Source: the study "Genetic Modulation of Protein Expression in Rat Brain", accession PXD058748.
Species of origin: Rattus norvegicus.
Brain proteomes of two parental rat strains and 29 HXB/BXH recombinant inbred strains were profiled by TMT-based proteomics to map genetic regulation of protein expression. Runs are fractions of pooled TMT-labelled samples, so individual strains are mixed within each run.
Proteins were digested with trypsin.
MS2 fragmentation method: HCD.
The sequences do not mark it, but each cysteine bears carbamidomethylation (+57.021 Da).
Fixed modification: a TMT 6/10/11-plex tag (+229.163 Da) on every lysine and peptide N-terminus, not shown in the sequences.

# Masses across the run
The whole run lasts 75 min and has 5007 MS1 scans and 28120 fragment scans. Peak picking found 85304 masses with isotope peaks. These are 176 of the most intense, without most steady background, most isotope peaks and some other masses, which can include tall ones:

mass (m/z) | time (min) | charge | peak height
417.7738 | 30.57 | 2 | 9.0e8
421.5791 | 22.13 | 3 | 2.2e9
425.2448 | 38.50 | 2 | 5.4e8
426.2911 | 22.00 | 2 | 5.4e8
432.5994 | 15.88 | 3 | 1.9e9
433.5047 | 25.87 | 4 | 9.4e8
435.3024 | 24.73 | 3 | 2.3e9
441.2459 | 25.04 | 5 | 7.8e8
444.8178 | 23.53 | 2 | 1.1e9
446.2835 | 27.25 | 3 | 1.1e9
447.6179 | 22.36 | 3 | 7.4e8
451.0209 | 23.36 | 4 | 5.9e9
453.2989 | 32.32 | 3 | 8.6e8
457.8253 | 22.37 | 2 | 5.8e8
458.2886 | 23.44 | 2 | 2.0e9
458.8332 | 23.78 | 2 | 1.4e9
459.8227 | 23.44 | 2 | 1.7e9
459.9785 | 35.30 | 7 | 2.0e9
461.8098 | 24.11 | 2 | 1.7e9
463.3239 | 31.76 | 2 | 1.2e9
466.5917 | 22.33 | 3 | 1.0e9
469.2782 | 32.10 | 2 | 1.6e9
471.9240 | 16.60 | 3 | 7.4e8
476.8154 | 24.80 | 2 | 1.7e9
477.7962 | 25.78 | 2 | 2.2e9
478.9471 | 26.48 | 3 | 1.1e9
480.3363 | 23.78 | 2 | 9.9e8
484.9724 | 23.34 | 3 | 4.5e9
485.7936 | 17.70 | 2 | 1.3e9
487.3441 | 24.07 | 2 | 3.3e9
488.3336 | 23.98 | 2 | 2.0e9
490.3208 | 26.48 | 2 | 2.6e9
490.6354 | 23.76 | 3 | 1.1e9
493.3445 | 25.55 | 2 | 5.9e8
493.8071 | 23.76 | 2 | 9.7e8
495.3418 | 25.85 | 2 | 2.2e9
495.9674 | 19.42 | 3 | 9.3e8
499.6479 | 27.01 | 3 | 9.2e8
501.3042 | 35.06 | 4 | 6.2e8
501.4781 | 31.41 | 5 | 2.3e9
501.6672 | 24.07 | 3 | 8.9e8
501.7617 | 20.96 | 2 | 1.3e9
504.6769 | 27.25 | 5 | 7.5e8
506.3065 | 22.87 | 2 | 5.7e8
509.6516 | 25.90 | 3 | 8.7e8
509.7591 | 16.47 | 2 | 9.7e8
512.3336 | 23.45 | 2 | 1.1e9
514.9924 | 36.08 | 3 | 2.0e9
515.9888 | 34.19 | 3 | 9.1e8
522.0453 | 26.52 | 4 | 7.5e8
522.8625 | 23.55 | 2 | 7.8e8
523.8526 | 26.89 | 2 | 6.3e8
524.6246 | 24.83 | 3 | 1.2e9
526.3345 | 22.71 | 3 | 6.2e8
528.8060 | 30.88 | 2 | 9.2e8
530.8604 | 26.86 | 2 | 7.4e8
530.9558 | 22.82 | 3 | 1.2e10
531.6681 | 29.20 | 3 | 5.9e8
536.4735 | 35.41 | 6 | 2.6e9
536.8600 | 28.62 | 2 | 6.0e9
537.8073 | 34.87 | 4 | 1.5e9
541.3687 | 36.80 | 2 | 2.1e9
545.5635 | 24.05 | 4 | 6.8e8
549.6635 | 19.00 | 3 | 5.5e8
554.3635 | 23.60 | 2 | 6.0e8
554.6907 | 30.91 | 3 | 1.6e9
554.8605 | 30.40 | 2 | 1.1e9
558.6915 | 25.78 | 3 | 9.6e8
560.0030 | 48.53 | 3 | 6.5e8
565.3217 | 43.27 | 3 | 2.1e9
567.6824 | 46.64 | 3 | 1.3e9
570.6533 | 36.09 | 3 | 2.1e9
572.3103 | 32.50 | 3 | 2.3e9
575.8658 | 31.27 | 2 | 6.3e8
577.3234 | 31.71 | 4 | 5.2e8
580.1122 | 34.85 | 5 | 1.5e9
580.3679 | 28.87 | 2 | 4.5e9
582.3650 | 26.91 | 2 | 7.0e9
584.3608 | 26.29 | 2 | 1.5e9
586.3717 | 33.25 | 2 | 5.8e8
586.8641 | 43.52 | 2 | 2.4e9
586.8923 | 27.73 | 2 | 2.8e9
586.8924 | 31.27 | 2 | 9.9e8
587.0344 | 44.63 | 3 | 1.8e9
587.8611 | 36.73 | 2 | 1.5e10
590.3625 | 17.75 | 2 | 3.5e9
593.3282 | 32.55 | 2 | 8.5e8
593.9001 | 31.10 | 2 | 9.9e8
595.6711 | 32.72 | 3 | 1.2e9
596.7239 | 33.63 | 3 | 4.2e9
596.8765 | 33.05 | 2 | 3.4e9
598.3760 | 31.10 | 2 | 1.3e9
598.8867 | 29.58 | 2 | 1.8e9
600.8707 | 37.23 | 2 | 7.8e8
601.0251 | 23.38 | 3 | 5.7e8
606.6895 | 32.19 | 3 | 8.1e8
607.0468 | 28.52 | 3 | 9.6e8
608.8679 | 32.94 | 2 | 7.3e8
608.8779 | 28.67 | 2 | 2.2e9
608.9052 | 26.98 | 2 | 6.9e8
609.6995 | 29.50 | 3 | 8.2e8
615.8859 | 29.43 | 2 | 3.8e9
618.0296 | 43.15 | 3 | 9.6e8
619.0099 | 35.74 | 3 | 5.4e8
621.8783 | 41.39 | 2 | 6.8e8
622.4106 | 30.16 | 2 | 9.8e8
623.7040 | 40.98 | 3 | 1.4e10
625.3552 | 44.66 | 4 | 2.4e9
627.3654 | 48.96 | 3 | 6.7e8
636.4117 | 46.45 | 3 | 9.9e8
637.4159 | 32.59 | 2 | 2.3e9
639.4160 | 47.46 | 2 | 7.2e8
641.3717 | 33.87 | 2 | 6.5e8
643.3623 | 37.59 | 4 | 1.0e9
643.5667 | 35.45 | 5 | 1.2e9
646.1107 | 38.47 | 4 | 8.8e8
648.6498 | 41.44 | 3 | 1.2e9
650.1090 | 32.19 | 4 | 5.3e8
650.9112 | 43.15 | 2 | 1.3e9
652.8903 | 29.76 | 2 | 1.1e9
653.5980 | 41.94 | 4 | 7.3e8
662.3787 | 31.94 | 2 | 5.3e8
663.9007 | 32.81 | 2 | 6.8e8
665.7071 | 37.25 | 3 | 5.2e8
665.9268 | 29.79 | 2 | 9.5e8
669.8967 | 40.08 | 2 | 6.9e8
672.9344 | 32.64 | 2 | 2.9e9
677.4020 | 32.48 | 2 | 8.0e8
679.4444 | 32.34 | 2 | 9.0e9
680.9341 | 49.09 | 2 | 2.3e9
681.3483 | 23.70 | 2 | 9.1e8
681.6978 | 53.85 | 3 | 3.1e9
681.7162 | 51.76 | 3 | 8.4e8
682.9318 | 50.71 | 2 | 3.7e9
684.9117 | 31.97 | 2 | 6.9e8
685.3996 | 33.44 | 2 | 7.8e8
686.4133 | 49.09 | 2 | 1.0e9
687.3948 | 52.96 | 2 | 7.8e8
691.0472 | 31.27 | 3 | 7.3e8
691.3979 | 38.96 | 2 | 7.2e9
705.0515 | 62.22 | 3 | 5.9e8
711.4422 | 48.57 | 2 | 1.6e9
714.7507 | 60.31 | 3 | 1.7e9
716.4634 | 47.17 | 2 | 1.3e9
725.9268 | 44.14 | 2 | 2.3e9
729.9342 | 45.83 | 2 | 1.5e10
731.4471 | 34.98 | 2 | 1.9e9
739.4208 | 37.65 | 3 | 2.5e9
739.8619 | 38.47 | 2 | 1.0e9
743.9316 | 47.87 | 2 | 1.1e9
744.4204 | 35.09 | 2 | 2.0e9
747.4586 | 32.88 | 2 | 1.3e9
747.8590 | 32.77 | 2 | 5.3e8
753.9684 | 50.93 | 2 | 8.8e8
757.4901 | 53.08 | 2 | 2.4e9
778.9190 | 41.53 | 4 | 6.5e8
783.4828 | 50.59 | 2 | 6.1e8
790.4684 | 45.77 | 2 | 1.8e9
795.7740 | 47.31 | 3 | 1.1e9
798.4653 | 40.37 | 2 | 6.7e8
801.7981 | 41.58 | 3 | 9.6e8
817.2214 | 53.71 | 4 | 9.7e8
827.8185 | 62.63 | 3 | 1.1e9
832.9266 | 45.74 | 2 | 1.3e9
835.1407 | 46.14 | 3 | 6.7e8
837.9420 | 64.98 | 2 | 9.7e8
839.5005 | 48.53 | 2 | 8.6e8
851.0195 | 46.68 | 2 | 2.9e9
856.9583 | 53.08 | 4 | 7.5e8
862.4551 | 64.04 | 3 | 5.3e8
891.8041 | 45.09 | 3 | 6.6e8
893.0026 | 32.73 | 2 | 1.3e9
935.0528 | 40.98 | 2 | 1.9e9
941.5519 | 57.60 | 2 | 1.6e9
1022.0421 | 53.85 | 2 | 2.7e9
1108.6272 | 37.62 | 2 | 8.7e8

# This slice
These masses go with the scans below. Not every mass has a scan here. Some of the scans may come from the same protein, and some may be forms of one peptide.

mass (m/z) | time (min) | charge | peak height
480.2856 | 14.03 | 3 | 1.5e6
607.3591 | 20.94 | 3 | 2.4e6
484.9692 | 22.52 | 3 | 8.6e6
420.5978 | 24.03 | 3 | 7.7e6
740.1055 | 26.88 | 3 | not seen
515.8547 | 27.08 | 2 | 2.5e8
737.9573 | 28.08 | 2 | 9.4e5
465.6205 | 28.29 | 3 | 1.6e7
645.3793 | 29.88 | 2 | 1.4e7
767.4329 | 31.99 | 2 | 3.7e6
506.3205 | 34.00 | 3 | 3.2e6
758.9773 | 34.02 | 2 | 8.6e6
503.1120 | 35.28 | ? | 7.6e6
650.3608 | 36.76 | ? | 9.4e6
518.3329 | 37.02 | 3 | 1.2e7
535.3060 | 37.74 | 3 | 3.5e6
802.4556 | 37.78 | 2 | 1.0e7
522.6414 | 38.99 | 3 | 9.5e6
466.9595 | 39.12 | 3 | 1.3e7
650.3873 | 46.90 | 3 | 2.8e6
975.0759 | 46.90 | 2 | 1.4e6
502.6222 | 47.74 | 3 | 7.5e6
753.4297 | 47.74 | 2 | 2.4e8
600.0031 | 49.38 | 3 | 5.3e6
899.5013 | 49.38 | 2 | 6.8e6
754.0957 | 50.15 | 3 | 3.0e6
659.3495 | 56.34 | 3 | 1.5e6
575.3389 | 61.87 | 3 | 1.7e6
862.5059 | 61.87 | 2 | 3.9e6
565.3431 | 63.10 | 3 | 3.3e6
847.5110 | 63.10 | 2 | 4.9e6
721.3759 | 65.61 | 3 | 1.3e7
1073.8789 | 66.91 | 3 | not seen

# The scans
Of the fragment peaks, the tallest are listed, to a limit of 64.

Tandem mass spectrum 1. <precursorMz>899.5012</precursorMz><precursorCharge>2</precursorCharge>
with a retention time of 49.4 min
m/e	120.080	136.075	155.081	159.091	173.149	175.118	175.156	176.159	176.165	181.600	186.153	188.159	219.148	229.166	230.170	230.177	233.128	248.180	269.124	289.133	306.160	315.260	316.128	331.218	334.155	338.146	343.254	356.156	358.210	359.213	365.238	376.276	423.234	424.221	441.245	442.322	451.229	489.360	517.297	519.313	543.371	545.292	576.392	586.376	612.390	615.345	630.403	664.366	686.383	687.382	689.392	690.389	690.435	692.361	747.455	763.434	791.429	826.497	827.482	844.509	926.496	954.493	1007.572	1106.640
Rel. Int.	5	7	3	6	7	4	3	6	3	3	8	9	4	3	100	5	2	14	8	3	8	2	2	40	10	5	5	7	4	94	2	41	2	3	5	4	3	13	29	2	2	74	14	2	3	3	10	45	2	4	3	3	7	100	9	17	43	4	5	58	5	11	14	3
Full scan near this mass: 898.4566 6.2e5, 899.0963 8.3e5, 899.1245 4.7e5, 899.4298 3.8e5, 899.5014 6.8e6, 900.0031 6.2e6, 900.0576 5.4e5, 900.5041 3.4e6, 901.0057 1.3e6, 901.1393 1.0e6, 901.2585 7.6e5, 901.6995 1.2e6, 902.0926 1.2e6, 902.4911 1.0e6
Candidates: {"EWFVYPGNSLK": "very strong"}
Identified fragments: {"120.08": "immonium F", "136.08": "immonium Y", "155.08": "int PG", "159.09": "immonium W", "230.17": "whole tag", "269.12": "int PGN", "306.16": "int WF-CO", "331.22": "a1", "334.16": "int WF", "356.16": "int PGNS", "359.21": "b1", "376.28": "y1", "489.36": "y2", "517.30": "a2", "545.29": "b2", "576.39": "y3", "664.37": "a3", "690.44": "y4", "692.36": "b3", "747.46": "y5", "763.43": "a4", "791.43": "b4", "826.50": "y6-H2O", "827.48": "y6-NH3", "844.51": "y6", "926.50": "a5", "954.49": "b5", "1007.57": "y7", "1106.64": "y8"}

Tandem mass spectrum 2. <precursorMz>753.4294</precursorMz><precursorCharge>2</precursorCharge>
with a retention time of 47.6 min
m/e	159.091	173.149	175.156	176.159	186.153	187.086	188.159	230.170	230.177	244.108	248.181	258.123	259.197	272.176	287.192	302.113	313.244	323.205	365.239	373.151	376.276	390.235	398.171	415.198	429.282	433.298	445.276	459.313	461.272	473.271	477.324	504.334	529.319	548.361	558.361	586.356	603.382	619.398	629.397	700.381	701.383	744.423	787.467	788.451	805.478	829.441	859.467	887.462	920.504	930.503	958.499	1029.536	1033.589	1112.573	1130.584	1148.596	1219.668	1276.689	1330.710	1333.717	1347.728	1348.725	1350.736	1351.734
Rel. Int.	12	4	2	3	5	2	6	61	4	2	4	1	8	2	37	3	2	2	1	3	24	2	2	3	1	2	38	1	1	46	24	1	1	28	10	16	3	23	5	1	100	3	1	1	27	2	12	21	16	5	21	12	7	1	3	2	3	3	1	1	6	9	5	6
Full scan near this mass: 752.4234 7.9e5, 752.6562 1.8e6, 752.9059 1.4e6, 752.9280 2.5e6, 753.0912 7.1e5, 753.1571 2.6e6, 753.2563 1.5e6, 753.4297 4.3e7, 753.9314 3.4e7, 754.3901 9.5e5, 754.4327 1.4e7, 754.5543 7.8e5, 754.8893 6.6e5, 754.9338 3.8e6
Candidates: {"GWIDWAATK": "very strong"}
Identified fragments: {"159.09": "immonium W", "230.17": "whole tag", "258.12": "int WA", "259.20": "a1", "287.19": "b1", "302.11": "int DW", "373.15": "int DWA", "376.28": "y1", "415.20": "int WID", "445.28": "a2", "459.31": "y2-H2O", "473.27": "b2", "477.32": "y2", "548.36": "y3", "558.36": "a3", "586.36": "b3", "619.40": "y4", "701.38": "b4", "744.42": "precursor-H2O++", "787.47": "y5-H2O", "788.45": "y5-NH3", "805.48": "y5", "859.47": "a5", "887.46": "b5", "920.50": "y6", "930.50": "a6", "958.50": "b6", "1029.54": "b7", "1033.59": "y7", "1112.57": "b8-H2O", "1130.58": "b8", "1219.67": "y8"}

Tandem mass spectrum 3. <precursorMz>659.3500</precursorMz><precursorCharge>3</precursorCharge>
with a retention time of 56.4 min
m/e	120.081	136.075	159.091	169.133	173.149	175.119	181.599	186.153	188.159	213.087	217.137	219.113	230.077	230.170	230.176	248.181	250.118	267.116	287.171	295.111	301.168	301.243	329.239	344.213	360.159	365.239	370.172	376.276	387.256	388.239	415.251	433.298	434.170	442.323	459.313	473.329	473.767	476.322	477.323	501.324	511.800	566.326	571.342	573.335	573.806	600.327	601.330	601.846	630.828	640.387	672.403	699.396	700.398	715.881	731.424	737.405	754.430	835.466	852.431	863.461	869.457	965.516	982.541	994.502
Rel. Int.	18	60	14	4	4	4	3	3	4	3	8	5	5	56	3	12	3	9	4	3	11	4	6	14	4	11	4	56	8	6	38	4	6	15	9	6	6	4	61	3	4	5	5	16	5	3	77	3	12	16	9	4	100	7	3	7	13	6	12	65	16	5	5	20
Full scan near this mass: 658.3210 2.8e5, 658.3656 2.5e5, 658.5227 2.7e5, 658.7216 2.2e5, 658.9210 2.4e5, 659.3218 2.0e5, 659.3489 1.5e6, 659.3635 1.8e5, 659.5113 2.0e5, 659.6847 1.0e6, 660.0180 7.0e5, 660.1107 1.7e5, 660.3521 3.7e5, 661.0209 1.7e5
Candidates: {"NAWVYMLDNYTK": "very strong"}
Identified fragments: {"136.08": "immonium Y", "159.09": "immonium W", "230.08": "int DN", "230.17": "whole tag", "267.12": "int YM-CO", "295.11": "int YM", "344.21": "b1", "360.16": "int MLD", "376.28": "y1", "387.26": "a2", "415.25": "b2", "459.31": "y2-H2O", "477.32": "y2", "573.34": "a3", "601.33": "b3", "640.39": "y3", "672.40": "a4", "700.40": "b4", "737.41": "y4-NH3", "754.43": "y4", "835.47": "a5", "852.43": "y5-NH3", "863.46": "b5", "869.46": "y5", "965.52": "y6-NH3", "982.54": "y6", "994.50": "b6"}

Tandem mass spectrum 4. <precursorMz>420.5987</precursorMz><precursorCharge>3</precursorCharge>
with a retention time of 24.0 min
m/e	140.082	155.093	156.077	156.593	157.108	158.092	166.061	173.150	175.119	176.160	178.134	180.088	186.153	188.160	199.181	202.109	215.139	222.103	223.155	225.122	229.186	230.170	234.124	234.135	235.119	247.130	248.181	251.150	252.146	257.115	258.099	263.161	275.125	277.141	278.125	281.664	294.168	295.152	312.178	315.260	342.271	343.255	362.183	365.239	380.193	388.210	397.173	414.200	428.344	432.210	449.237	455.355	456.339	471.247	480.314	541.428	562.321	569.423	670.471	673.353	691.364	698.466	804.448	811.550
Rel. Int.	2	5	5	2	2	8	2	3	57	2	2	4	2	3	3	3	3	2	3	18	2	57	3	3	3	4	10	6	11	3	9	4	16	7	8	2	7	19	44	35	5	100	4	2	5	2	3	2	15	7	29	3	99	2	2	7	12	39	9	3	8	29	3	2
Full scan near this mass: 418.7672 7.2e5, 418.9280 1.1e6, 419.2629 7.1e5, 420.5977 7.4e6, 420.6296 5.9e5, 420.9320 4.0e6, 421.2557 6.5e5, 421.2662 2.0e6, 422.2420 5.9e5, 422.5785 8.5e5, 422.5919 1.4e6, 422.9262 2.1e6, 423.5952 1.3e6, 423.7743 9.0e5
Candidates: {"LLLELHHR": "very strong"}
Identified fragments: {"156.59": "y2++", "157.11": "y1-H2O", "158.09": "y1-NH3", "175.12": "y1", "223.16": "int LH-CO", "225.12": "y3++", "230.17": "whole tag", "247.13": "int HH-CO", "251.15": "int LH", "275.13": "int HH", "281.66": "y4++", "294.17": "y2-H2O", "295.15": "y2-NH3", "312.18": "y2", "315.26": "a1", "343.26": "b1", "362.18": "int ELH-H2O", "380.19": "int ELH", "388.21": "int LHH", "428.34": "a2", "432.21": "y3-NH3", "449.24": "y3", "456.34": "b2", "541.43": "a3", "562.32": "y4", "569.42": "b3", "670.47": "a4", "673.35": "y5-H2O", "691.36": "y5", "698.47": "b4", "804.45": "y6", "811.55": "b5"}

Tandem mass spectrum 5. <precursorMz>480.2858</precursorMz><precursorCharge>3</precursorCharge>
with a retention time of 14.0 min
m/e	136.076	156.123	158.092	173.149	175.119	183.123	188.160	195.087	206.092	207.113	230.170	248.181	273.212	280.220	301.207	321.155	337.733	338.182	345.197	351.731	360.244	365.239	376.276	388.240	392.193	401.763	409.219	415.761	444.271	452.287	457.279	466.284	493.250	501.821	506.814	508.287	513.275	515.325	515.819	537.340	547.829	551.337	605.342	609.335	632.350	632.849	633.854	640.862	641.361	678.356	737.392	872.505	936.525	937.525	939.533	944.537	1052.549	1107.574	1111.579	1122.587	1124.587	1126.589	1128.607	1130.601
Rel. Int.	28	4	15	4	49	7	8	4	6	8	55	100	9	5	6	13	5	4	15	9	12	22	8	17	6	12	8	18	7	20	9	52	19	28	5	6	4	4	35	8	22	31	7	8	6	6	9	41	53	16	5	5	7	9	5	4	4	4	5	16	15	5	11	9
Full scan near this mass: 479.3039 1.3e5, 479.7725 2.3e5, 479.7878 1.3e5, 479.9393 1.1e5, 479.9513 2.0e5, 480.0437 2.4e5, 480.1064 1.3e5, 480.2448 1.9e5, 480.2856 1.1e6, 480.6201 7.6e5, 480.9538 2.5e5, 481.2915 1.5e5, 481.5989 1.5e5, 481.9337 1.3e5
Candidates: {"DKQTVAYR": "very strong"}
Identified fragments: {"136.08": "immonium Y", "158.09": "y1-NH3", "175.12": "y1", "230.17": "whole tag", "321.16": "y2-NH3", "338.18": "y2", "345.20": "b1", "351.73": "b2++", "392.19": "y3-NH3", "409.22": "y3", "415.76": "b3++", "457.28": "b4-H2O++", "466.28": "b4++", "506.81": "b5-H2O++", "508.29": "y4", "515.82": "b5++", "547.83": "y7++", "551.34": "b6++", "609.34": "y5", "737.39": "y6"}

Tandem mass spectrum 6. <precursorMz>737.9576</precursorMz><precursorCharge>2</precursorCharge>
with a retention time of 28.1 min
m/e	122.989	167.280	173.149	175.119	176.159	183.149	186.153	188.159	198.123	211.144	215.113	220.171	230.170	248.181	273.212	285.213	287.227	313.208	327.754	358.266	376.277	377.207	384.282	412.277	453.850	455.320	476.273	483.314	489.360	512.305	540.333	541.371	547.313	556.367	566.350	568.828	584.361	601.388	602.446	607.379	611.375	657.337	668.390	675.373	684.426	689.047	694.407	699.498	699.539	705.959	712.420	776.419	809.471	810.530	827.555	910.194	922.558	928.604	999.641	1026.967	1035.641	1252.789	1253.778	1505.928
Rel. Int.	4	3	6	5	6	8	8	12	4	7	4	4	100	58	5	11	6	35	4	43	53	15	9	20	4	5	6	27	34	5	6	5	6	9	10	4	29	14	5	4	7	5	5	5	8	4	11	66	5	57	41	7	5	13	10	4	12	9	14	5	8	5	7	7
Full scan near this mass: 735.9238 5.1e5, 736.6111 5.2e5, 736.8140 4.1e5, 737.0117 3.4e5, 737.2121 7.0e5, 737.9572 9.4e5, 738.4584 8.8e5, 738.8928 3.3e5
Candidates: {"M(ox)VATQPILK": "very strong"}
Identified fragments: {"230.17": "whole tag", "358.27": "y1-H2O", "376.28": "y1", "377.21": "b1", "412.28": "b2-CH4SO", "476.27": "b2", "483.31": "b3-CH4SO", "489.36": "y2", "547.31": "b3", "584.36": "b4-CH4SO", "602.45": "y3", "699.50": "y4", "705.96": "precursor-CH4SO++", "712.42": "b5-CH4SO", "776.42": "b5", "809.47": "b6-CH4SO", "810.53": "y5-NH3", "827.56": "y5", "922.56": "b7-CH4SO", "928.60": "y6", "999.64": "y7", "1035.64": "b8-CH4SO"}

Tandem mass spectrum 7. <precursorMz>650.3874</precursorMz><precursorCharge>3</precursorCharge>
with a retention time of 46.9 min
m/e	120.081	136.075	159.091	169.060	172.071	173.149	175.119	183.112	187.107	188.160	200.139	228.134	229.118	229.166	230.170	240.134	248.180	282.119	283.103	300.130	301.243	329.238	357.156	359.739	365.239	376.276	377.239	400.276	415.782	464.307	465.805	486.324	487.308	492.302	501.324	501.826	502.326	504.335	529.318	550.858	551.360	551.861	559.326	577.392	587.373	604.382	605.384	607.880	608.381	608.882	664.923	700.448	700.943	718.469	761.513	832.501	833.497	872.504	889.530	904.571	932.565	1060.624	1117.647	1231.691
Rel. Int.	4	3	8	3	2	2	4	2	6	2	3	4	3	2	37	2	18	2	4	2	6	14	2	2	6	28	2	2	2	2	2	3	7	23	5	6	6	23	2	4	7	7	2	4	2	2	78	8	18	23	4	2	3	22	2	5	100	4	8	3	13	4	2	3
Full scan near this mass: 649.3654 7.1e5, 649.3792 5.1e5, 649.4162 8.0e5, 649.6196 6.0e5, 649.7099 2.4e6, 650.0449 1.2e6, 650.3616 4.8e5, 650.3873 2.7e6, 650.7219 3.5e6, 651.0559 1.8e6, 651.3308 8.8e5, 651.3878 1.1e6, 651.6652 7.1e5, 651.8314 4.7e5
Candidates: {"VYLLDVQGNITQK": "very strong"}
Identified fragments: {"136.08": "immonium Y", "172.07": "int GN", "200.14": "int VQ-CO", "228.13": "int VQ", "229.12": "int LD", "230.17": "whole tag", "300.13": "int QGN", "301.24": "a1", "329.24": "b1", "359.74": "y4++", "376.28": "y1", "464.31": "a2", "486.32": "y2-H2O", "487.31": "y2-NH3", "492.30": "b2", "504.34": "y2", "577.39": "a3", "587.37": "b3-H2O", "605.38": "b3", "718.47": "b4", "832.50": "y5", "833.50": "b5", "872.50": "y6-NH3", "889.53": "y6", "904.57": "a6", "932.57": "b6", "1060.62": "b7", "1117.65": "b8", "1231.69": "b9"}

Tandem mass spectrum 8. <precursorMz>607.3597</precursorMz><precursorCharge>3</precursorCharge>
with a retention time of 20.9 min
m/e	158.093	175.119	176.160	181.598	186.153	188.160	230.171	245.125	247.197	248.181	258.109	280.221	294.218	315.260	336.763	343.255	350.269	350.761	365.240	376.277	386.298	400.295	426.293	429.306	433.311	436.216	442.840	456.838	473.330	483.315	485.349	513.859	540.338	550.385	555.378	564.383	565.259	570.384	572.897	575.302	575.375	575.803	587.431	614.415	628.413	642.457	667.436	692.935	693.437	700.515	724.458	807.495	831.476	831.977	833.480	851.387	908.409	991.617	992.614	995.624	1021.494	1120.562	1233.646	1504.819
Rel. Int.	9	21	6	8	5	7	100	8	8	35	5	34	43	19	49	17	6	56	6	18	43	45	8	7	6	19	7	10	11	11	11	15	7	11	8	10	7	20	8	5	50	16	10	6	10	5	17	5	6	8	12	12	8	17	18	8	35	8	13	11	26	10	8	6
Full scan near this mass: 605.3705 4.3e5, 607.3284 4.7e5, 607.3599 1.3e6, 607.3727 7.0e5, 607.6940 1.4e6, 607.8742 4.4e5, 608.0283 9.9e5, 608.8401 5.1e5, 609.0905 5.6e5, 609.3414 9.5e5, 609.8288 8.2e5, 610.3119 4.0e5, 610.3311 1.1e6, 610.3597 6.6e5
Candidates: {"KLVIGGTQESSSR": "very strong"}
Identified fragments: {"158.09": "y1-NH3", "175.12": "y1", "230.17": "whole tag", "245.13": "y2-NH3", "294.22": "b1++", "350.76": "b2++", "400.30": "b3++", "436.22": "y4", "456.84": "b4++", "485.35": "b5++", "513.86": "b6++", "555.38": "b7-H2O++", "564.38": "b7++", "565.26": "y5", "587.43": "b1", "628.41": "b8++", "692.94": "b9++", "693.44": "b9++ 13C", "700.52": "b2", "851.39": "y8", "908.41": "y9", "1021.49": "y10", "1120.56": "y11", "1233.65": "y12"}

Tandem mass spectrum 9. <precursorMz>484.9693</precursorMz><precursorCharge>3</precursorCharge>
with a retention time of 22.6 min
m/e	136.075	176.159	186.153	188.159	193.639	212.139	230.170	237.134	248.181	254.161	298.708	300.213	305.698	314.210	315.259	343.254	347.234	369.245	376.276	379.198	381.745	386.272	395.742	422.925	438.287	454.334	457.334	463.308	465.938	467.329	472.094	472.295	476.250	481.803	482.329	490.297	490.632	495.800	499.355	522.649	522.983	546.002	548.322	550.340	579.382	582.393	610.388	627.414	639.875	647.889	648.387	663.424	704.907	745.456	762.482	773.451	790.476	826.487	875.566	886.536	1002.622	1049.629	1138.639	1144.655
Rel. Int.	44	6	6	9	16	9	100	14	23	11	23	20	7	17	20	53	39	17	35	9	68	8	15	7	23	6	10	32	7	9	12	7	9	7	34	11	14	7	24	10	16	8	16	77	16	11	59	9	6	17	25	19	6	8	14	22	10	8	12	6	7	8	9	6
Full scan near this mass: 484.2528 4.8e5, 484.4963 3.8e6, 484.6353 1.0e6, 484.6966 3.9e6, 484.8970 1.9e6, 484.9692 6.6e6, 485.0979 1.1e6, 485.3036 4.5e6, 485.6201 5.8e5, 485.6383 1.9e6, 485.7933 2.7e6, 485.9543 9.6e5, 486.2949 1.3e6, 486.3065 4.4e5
Candidates: {"RLQYLSSK": "very strong"}
Identified fragments: {"136.08": "immonium Y", "193.64": "b1++", "230.17": "whole tag", "305.70": "b3-NH3++", "314.21": "b3++", "376.28": "y1", "386.27": "b1", "395.74": "b4++", "463.31": "y2", "482.33": "b2-NH3", "495.80": "b6++", "499.36": "b2", "550.34": "y3", "610.39": "b3-NH3", "627.41": "b3", "663.42": "y4", "762.48": "a4", "773.45": "b4-NH3", "790.48": "b4", "826.49": "y5", "886.54": "b5-NH3", "1049.63": "y7-H2O"}

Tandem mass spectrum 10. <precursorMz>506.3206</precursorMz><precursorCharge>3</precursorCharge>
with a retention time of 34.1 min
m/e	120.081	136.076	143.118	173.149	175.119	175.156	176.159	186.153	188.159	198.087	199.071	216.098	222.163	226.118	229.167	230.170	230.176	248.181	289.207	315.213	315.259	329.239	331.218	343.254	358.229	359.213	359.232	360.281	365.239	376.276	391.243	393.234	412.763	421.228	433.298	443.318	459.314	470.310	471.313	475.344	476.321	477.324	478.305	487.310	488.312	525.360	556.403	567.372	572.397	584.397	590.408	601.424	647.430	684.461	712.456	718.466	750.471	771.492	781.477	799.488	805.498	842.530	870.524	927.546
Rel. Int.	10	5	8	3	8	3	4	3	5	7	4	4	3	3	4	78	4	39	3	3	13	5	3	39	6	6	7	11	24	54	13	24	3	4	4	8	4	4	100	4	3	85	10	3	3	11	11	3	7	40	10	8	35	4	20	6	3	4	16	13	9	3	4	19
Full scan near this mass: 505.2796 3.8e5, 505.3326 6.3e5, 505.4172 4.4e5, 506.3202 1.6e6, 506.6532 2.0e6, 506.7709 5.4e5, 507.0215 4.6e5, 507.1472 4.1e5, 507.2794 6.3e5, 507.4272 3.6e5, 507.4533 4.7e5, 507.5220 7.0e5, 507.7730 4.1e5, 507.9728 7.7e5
Candidates: {"LQLQSAGITK": "very strong"}
Identified fragments: {"198.09": "int QS-H2O", "216.10": "int QS", "230.17": "whole tag", "315.21": "y4-H2O++", "315.26": "a1", "343.25": "b1", "376.28": "y1", "443.32": "a2", "459.31": "y2-H2O", "471.31": "b2", "477.32": "y2", "556.40": "a3", "567.37": "b3-NH3", "572.40": "y3-H2O", "584.40": "b3", "590.41": "y3", "647.43": "y4", "684.46": "a4", "712.46": "b4", "718.47": "y5", "771.49": "a5", "781.48": "b5-H2O", "799.49": "b5", "805.50": "y6", "842.53": "a6", "870.52": "b6", "927.55": "b7"}

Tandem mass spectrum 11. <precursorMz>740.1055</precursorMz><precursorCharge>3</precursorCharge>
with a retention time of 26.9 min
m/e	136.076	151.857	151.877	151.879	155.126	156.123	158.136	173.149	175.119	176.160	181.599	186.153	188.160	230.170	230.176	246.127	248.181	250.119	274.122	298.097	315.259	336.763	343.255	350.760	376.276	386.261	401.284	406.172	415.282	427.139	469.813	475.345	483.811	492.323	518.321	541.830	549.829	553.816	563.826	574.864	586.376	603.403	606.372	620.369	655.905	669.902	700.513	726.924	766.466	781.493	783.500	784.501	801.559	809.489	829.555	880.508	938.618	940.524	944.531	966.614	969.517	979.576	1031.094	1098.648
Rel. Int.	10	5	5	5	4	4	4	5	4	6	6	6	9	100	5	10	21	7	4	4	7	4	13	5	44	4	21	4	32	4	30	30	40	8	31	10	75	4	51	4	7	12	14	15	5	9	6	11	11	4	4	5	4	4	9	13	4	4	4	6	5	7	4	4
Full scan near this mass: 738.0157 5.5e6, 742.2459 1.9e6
Candidates: {"LKEHCIVNYQVK": "very strong"}
Identified fragments: {"136.08": "immonium Y", "230.17": "whole tag", "246.13": "int CI-CO", "274.12": "int CI", "298.10": "int HC", "315.26": "a1", "343.26": "b1", "350.76": "b2++", "376.28": "y1", "406.17": "int NYQ", "415.28": "b3++", "427.14": "int EHC", "475.35": "y2", "483.81": "b4++", "563.83": "b5++", "586.38": "y3-NH3", "603.40": "y3", "620.37": "b6++", "669.90": "b7++", "700.51": "b2", "726.92": "b8++", "766.47": "y4", "801.56": "a3", "829.56": "b3", "880.51": "y5", "938.62": "a4", "966.61": "b4", "979.58": "y6"}

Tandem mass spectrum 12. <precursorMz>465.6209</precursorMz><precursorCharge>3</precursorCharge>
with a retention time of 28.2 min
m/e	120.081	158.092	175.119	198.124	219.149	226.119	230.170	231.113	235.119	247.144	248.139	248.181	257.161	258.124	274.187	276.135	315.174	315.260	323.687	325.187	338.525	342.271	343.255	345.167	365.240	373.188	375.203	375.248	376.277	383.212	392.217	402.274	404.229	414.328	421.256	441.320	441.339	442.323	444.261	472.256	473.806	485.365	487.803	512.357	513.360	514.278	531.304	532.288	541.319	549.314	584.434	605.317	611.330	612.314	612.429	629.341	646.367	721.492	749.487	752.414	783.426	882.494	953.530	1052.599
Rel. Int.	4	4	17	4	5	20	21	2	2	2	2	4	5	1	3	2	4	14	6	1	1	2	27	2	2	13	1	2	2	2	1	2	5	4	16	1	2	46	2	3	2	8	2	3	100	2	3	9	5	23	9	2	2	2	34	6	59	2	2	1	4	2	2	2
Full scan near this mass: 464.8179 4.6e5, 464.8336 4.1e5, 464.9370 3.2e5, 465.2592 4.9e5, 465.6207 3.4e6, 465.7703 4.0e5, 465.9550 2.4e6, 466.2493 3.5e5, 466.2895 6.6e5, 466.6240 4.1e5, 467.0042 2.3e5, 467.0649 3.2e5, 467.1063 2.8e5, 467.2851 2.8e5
Candidates: {"IVAVHPQFVR": "very strong"}
Identified fragments: {"120.08": "immonium F", "158.09": "y1-NH3", "175.12": "y1", "198.12": "int PQ-CO", "219.15": "int FV-CO", "226.12": "int PQ", "230.17": "whole tag", "235.12": "int HP", "247.14": "int FV", "248.14": "int QF-CO", "257.16": "y2-NH3", "274.19": "y2", "276.14": "int QF", "315.17": "y5-NH3++", "315.26": "a1", "323.69": "y5++", "343.26": "b1", "373.19": "int PQF", "375.20": "int QFV", "375.25": "b5++", "392.22": "y6++", "404.23": "y3-NH3", "414.33": "a2", "421.26": "y3", "442.32": "b2", "472.26": "int PQFV", "485.37": "a3", "487.80": "b7++", "513.36": "b3", "531.30": "y4-H2O", "532.29": "y4-NH3", "549.31": "y4", "584.43": "a4", "612.43": "b4", "629.34": "y5-NH3", "646.37": "y5", "721.49": "a5", "749.49": "b5", "783.43": "y6", "882.49": "y7", "953.53": "y8", "1052.60": "y9"}

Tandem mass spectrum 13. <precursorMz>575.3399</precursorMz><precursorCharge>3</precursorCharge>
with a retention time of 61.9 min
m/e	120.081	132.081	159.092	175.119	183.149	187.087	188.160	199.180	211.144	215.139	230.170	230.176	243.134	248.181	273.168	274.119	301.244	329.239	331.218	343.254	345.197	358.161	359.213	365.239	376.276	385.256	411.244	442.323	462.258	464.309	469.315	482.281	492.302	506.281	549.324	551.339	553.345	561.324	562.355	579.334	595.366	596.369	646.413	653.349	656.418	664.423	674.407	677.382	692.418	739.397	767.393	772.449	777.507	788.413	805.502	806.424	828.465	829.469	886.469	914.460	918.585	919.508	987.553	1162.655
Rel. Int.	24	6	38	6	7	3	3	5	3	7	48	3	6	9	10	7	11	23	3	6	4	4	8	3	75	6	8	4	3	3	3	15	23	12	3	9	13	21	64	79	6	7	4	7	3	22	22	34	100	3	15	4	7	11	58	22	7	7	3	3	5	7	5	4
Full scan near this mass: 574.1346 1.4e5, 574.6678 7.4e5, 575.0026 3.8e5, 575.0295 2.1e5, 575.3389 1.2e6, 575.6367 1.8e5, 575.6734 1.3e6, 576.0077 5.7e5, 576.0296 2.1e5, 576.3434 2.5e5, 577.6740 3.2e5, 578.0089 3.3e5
Candidates: {"VYSLLLEDWK": "very strong"}
Identified fragments: {"159.09": "immonium W", "215.14": "int LE-CO", "230.17": "whole tag", "243.13": "int LE", "273.17": "y2-NH3++", "301.24": "a1", "329.24": "b1", "358.16": "int LED", "376.28": "y1", "464.31": "a2", "492.30": "b2", "551.34": "a3", "561.32": "b3-H2O", "562.36": "y2", "579.33": "b3", "664.42": "a4", "674.41": "b4-H2O", "677.38": "y3", "692.42": "b4", "777.51": "a5", "788.41": "y4-H2O", "805.50": "b5", "806.42": "y4", "918.59": "b6", "919.51": "y5", "1162.66": "b8"}

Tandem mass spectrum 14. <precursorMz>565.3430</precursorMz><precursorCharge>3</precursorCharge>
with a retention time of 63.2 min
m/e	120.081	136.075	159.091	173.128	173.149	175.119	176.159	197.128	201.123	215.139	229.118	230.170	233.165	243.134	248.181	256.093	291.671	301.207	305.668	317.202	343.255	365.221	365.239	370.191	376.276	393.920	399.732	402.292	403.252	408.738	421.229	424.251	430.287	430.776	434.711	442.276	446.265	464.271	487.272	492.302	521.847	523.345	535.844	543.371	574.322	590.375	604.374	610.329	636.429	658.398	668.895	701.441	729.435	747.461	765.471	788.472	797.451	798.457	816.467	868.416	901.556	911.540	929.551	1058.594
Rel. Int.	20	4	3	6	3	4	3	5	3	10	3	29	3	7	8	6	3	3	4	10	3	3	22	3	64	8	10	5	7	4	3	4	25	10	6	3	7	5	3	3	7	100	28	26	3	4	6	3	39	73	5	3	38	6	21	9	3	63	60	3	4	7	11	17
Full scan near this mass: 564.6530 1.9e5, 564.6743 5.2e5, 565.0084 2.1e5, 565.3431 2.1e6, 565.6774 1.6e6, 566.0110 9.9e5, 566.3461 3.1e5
Candidates: {"SILDASLELFK": "very strong"}
Identified fragments: {"120.08": "immonium F", "173.13": "int SL-CO", "201.12": "int SL", "215.14": "int LE-CO", "229.12": "int LD", "230.17": "whole tag", "243.13": "int LE", "317.20": "b1", "376.28": "y1", "402.29": "a2", "430.29": "b2", "430.78": "y5-H2O++", "523.35": "y2", "543.37": "b3", "636.43": "y3", "658.40": "b4", "701.44": "a5", "729.44": "b5", "747.46": "y4-H2O", "765.47": "y4", "788.47": "a6", "798.46": "b6-H2O", "816.47": "b6", "901.56": "a7", "911.54": "b7-H2O", "929.55": "b7", "1058.59": "b8"}

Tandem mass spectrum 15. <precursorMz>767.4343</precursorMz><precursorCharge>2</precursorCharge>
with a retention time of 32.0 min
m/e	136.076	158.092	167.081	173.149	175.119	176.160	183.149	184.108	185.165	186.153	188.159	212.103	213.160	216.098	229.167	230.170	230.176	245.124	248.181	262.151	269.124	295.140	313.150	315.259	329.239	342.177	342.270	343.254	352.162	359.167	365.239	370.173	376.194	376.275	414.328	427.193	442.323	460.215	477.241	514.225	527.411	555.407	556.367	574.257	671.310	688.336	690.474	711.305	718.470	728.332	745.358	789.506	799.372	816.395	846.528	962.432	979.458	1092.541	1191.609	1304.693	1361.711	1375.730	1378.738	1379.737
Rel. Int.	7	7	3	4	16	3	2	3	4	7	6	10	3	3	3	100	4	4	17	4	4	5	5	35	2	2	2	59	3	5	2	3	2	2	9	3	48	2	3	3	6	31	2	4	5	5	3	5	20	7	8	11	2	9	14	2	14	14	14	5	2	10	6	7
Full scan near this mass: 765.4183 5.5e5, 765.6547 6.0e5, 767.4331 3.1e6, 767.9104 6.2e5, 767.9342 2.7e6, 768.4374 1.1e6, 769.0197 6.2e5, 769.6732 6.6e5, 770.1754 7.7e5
Candidates: {"LVIYAGPNTNSR": "very strong"}
Identified fragments: {"136.08": "immonium Y", "158.09": "y1-NH3", "175.12": "y1", "184.11": "int PN-CO", "185.17": "int VI-CO", "212.10": "int PN", "213.16": "int VI", "216.10": "int NT", "230.17": "whole tag", "245.12": "y2-NH3", "262.15": "y2", "269.12": "int GPN", "295.14": "int PNT-H2O", "313.15": "int PNT", "315.26": "a1", "343.25": "b1", "359.17": "y3-NH3", "370.17": "int GPNT", "376.19": "y3", "414.33": "a2", "427.19": "int PNTN", "442.32": "b2", "460.22": "y4-NH3", "477.24": "y4", "514.23": "int PNTNS", "527.41": "a3", "555.41": "b3", "574.26": "y5-NH3", "671.31": "y6-NH3", "688.34": "y6", "690.47": "a4", "718.47": "b4", "728.33": "y7-NH3", "745.36": "y7", "789.51": "b5", "799.37": "y8-NH3", "816.40": "y8", "846.53": "b6", "962.43": "y9-NH3", "979.46": "y9", "1092.54": "y10", "1191.61": "y11"}

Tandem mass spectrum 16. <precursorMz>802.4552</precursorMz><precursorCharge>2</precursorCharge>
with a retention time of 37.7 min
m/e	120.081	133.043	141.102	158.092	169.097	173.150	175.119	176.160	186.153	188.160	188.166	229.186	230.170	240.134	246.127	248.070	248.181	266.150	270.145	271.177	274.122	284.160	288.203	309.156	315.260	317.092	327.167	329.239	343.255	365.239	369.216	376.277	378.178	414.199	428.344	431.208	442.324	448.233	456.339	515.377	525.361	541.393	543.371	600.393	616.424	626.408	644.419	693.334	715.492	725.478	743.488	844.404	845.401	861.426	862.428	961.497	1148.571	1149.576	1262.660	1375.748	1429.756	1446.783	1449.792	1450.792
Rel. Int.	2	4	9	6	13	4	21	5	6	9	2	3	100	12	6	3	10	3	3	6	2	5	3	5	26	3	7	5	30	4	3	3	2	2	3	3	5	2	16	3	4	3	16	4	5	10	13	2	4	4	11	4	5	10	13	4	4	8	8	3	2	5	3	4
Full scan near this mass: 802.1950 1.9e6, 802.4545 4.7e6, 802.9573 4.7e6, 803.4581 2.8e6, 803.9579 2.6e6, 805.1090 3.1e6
Candidates: {"LLSTVPAASSCLR": "very strong"}
Identified fragments: {"133.04": "immonium C(cam)", "158.09": "y1-NH3", "175.12": "y1", "230.17": "whole tag", "240.13": "int PAA", "271.18": "y2-NH3", "288.20": "y2", "315.26": "a1", "327.17": "int PAAS", "343.26": "b1", "369.22": "int TVPA", "414.20": "int PAASS", "428.34": "a2", "448.23": "y3", "456.34": "b2", "515.38": "a3", "525.36": "b3-H2O", "543.37": "b3", "616.42": "a4", "626.41": "b4-H2O", "644.42": "b4", "693.33": "y6", "715.49": "a5", "725.48": "b5-H2O", "743.49": "b5", "844.40": "y8-NH3", "861.43": "y8", "1148.57": "y11"}

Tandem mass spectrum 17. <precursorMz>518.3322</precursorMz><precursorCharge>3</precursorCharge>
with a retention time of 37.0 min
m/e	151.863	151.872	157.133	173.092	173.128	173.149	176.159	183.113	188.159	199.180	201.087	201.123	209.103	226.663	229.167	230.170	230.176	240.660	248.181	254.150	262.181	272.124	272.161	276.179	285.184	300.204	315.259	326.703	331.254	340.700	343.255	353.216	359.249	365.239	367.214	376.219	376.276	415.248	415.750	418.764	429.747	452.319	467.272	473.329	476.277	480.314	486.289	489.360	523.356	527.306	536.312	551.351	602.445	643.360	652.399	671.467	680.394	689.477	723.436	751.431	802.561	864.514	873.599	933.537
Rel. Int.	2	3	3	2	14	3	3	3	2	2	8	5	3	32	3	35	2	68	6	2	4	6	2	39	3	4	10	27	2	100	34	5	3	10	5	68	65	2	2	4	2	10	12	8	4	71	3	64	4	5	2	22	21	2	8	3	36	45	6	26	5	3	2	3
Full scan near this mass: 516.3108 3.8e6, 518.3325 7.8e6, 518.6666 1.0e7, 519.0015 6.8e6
Candidates: {"LHAEAISLLK": "very strong"}
Identified fragments: {"173.09": "int AE-CO", "173.13": "int IS-CO", "183.11": "int IS-H2O", "201.09": "int AE", "201.12": "int IS", "209.10": "int HA", "230.17": "whole tag", "240.66": "b2++", "254.15": "int AIS-H2O", "272.12": "int AEA", "272.16": "int AIS", "276.18": "b3++", "315.26": "a1", "340.70": "b4++", "343.26": "b1", "359.25": "y1-NH3", "367.21": "b5-H2O++", "376.22": "b5++", "376.28": "y1", "452.32": "a2", "467.27": "b7-H2O++", "476.28": "b7++", "480.31": "b2", "489.36": "y2", "523.36": "a3", "551.35": "b3", "602.45": "y3", "652.40": "a4", "671.47": "y4-H2O", "680.39": "b4", "689.48": "y4", "723.44": "a5", "751.43": "b5", "802.56": "y5", "864.51": "b6", "873.60": "y6", "933.54": "b7-H2O"}

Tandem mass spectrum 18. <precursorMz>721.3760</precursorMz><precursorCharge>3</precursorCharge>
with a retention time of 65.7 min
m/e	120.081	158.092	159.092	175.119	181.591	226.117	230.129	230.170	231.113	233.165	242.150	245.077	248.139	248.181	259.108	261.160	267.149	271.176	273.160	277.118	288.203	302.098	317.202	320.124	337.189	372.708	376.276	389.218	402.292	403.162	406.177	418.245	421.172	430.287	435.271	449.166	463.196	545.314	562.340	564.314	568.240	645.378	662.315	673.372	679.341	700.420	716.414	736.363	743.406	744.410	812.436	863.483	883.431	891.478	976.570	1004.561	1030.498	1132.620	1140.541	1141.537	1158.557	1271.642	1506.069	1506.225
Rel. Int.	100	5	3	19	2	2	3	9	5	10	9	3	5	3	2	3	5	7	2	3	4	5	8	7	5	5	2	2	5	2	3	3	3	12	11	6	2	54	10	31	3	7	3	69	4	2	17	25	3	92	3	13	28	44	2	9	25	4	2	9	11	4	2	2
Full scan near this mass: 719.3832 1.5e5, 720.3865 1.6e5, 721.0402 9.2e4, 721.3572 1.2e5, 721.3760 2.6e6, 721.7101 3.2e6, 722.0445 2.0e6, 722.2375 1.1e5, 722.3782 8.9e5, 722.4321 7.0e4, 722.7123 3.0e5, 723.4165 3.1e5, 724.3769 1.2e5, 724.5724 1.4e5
Candidates: {"SIDQAFLQFFGDEFLR": "very strong"}
Identified fragments: {"120.08": "immonium F", "158.09": "y1-NH3", "175.12": "y1", "230.17": "whole tag", "233.17": "int FL-CO", "242.15": "int LQ", "245.08": "int DE", "259.11": "int EF-H2O", "261.16": "int FL", "271.18": "y2-NH3", "277.12": "int EF", "288.20": "y2", "302.10": "int GDE", "317.20": "b1", "320.12": "int FGD", "389.22": "int FLQ", "402.29": "a2", "418.25": "y3-NH3", "430.29": "b2", "435.27": "y3", "449.17": "int FGDE", "545.31": "b3", "564.31": "y4", "645.38": "a4", "662.32": "y5-NH3", "673.37": "b4", "679.34": "y5", "716.41": "a5", "736.36": "y6", "744.41": "b5", "863.48": "a6", "883.43": "y7", "891.48": "b6", "976.57": "a7", "1004.56": "b7", "1030.50": "y8", "1132.62": "b8", "1140.54": "y9-H2O", "1141.54": "y9-NH3", "1158.56": "y9", "1271.64": "y10"}

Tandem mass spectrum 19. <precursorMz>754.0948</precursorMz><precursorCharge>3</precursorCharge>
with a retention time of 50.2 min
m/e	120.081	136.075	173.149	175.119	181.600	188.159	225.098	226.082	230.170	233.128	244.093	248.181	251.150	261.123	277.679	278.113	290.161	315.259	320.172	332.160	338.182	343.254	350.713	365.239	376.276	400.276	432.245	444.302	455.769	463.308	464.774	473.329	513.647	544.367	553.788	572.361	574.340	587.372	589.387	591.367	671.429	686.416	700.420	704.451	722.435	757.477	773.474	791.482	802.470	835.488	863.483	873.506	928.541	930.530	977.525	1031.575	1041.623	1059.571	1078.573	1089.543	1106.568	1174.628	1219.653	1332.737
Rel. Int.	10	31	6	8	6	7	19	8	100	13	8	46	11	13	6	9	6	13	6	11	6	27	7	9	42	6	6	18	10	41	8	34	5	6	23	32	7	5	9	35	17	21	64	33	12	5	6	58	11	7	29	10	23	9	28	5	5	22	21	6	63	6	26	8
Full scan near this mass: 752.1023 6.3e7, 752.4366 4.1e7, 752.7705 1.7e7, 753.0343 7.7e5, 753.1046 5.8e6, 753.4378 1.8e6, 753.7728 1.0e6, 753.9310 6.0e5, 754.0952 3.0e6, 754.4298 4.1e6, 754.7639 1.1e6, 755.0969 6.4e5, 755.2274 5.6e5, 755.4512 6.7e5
Candidates: {"LTQQYNELLHSLQSK": "very strong"}
Identified fragments: {"136.08": "immonium Y", "225.10": "int HS", "226.08": "int NE-H2O", "230.17": "whole tag", "244.09": "int NE", "251.15": "int LH", "278.11": "int YN", "315.26": "a1", "320.17": "int LHS-H2O", "338.18": "int LHS", "343.25": "b1", "376.28": "y1", "444.30": "b2", "455.77": "y6-H2O++", "463.31": "y2", "464.77": "y6++", "544.37": "a3", "572.36": "b3", "574.34": "y3-NH3", "591.37": "y3", "700.42": "b4", "704.45": "y4", "773.47": "y5-H2O", "791.48": "y5", "835.49": "a5", "863.48": "b5", "928.54": "y6", "977.53": "b6", "1041.62": "y7", "1078.57": "a7", "1089.54": "b7-NH3", "1106.57": "b7", "1219.65": "b8", "1332.74": "b9"}

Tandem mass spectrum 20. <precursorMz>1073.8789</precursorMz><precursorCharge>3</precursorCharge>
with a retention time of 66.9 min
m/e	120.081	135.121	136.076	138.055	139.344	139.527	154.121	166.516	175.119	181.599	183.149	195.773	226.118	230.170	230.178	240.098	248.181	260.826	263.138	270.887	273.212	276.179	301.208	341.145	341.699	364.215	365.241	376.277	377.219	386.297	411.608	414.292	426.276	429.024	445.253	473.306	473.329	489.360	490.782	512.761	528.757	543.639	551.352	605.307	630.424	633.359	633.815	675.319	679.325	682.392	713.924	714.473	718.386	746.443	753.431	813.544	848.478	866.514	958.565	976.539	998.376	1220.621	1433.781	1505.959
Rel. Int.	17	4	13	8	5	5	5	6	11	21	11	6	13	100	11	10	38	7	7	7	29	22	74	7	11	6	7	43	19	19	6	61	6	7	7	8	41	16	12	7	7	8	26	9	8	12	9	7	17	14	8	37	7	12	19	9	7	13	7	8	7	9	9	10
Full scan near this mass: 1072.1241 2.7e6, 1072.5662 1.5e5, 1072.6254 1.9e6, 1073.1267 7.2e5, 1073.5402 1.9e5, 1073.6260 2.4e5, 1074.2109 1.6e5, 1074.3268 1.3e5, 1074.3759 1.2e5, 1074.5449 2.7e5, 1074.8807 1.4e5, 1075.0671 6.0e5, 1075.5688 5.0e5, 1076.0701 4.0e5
Candidates: {"AIHMALNCCGIAGGVEQFISDICPK": "very strong"}
Identified fragments: {"120.08": "immonium F", "230.17": "whole tag", "273.21": "a1", "276.18": "b3++", "301.21": "b1", "341.70": "b4++", "376.28": "y1", "377.22": "b5++", "386.30": "a2", "414.29": "b2", "473.33": "y2", "490.78": "b7++", "551.35": "b3", "633.36": "y3", "679.33": "b10++", "682.39": "b4", "746.44": "y4", "753.43": "b5", "866.51": "b6"}

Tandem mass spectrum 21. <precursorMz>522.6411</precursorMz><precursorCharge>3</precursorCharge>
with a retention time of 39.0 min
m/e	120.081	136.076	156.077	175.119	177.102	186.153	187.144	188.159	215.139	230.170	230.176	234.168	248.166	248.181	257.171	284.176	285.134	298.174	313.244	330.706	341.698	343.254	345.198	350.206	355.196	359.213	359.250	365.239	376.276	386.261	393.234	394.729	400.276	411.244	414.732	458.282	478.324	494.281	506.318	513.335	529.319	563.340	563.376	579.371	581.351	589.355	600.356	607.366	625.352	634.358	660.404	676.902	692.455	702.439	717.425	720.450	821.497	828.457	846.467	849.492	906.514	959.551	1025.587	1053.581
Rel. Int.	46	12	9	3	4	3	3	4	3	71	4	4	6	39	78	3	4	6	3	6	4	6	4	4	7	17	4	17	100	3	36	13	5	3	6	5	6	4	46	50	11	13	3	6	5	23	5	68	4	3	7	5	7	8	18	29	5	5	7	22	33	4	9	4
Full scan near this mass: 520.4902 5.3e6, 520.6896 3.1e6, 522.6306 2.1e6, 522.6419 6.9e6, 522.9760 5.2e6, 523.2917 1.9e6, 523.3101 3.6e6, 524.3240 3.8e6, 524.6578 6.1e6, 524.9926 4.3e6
Candidates: {"YLTLEGFHK": "very strong"}
Identified fragments: {"120.08": "immonium F", "136.08": "immonium Y", "187.14": "int LT-CO", "215.14": "int LT", "230.17": "whole tag", "257.17": "y2++", "285.13": "int FH", "330.71": "y3++", "359.21": "y4++", "359.25": "y1-NH3", "365.24": "a1", "376.28": "y1", "393.23": "b1", "414.73": "y5-H2O++", "478.32": "a2", "506.32": "b2", "513.34": "y2", "579.37": "a3", "589.36": "b3-H2O", "607.37": "b3", "660.40": "y3", "692.46": "a4", "702.44": "b4-H2O", "717.43": "y4", "720.45": "b4", "821.50": "a5", "828.46": "y5-H2O", "846.47": "y5", "849.49": "b5", "906.51": "b6", "959.55": "y6", "1025.59": "a7", "1053.58": "b7"}

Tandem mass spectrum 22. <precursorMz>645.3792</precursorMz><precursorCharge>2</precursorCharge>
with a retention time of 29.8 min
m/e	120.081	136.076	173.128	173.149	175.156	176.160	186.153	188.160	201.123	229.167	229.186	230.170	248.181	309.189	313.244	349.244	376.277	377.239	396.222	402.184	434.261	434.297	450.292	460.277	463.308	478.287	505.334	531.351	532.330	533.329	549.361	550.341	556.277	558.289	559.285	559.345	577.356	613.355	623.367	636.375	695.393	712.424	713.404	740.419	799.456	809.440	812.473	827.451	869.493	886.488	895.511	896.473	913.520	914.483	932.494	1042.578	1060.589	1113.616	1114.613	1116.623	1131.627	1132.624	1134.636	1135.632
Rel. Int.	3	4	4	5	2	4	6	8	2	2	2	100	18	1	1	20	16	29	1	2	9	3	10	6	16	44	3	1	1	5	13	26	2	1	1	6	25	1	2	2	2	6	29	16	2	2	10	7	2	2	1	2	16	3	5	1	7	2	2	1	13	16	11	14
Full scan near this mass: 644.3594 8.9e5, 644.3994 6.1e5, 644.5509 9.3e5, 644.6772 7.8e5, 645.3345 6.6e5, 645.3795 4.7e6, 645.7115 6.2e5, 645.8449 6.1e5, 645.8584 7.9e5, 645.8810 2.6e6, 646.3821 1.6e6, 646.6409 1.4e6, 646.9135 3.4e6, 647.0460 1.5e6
Candidates: {"FTVYSSK": "very strong"}
Identified fragments: {"120.08": "immonium F", "136.08": "immonium Y", "173.13": "int TV-CO", "201.12": "int TV", "230.17": "whole tag", "349.24": "a1", "376.28": "y1", "377.24": "b1", "450.29": "a2", "460.28": "b2-H2O", "463.31": "y2", "478.29": "b2", "532.33": "y3-H2O", "549.36": "a3", "550.34": "y3", "559.35": "b3-H2O", "577.36": "b3", "636.38": "precursor-H2O++", "695.39": "y4-H2O", "712.42": "a4", "713.40": "y4", "740.42": "b4", "799.46": "a5", "809.44": "b5-H2O", "812.47": "y5", "827.45": "b5", "886.49": "a6", "895.51": "y6-H2O", "896.47": "b6-H2O", "913.52": "y6", "914.48": "b6"}

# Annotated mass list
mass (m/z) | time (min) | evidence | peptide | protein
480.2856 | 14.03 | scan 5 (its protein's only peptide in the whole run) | DKQTVAYR | Siae (rests on one peptide)
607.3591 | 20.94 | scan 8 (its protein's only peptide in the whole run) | KLVIGGTQESSSR | Ppp1r18 (rests on one peptide)
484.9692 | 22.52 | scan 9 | RLQYLSSK | Ampd2
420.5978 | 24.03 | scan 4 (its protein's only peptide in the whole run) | LLLELHHR | Kcne5 (rests on one peptide)
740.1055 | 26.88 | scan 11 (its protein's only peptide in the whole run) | LKEHCIVNYQVK | Cmbl (rests on one peptide)
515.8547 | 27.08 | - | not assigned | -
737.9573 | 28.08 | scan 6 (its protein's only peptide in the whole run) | M(ox)VATQPILK | Setd6 (rests on one peptide)
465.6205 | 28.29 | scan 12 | IVAVHPQFVR | Vps41
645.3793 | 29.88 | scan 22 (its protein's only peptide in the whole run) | FTVYSSK | Cdk14 (rests on one peptide)
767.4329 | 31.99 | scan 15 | LVIYAGPNTNSR | Hectd4
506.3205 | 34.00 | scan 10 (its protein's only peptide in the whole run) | LQLQSAGITK | Bspry (rests on one peptide)
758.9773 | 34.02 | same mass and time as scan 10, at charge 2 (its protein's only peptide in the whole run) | LQLQSAGITK | Bspry (rests on one peptide)
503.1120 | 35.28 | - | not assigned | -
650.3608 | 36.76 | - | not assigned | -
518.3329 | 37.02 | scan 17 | LHAEAISLLK | Vps11
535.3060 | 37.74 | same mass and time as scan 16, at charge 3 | LLSTVPAASSCLR | Hectd4
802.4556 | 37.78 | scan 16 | LLSTVPAASSCLR | Hectd4
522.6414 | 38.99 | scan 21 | YLTLEGFHK | Hectd4
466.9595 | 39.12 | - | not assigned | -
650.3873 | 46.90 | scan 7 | VYLLDVQGNITQK | Vps41
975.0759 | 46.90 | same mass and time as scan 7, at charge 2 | VYLLDVQGNITQK | Vps41
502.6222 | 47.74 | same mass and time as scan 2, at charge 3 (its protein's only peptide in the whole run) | GWIDWAATK | Ndrg4 (rests on one peptide)
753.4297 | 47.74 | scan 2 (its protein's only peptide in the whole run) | GWIDWAATK | Ndrg4 (rests on one peptide)
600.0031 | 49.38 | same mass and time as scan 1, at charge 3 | EWFVYPGNSLK | Fam120b
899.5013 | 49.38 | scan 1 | EWFVYPGNSLK | Fam120b
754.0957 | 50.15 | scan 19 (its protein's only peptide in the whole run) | LTQQYNELLHSLQSK | Clu (rests on one peptide)
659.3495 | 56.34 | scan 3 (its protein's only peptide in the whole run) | NAWVYMLDNYTK | Msmo1 (rests on one peptide)
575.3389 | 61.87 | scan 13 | VYSLLLEDWK | Fam120b
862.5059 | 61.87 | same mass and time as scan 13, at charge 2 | VYSLLLEDWK | Fam120b
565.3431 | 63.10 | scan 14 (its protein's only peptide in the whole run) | SILDASLELFK | Trpv2 (rests on one peptide)
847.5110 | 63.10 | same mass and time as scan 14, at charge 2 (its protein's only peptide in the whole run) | SILDASLELFK | Trpv2 (rests on one peptide)
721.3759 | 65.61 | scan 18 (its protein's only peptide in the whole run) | SIDQAFLQFFGDEFLR | Scai (rests on one peptide)
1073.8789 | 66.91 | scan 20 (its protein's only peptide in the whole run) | AIHMALNCCGIAGGVEQFISDICPK | Cd9 (rests on one peptide)

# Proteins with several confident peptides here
- Scans 1 and 13: 2 peptides of Constitutive coactivator of peroxisome proliferator-activated receptor gamma (Fam120b, A0A0G2K8J8). These scans cover residues 506-515 and 526-536 of its 789 residues.
- Scans 7 and 12: 2 peptides of Vacuolar protein sorting-associated protein 41 homolog (Vps41, A0A8I5ZWM9). These scans cover residues 83-95 and 145-154 of its 870 residues.
- Scans 15, 16 and 21: 3 peptides of HECT domain E3 ubiquitin protein ligase 4 (Hectd4, A0A8I5ZZM0). These scans cover residues 952-964, 1194-1205 and 3918-3926 of its 4506 residues.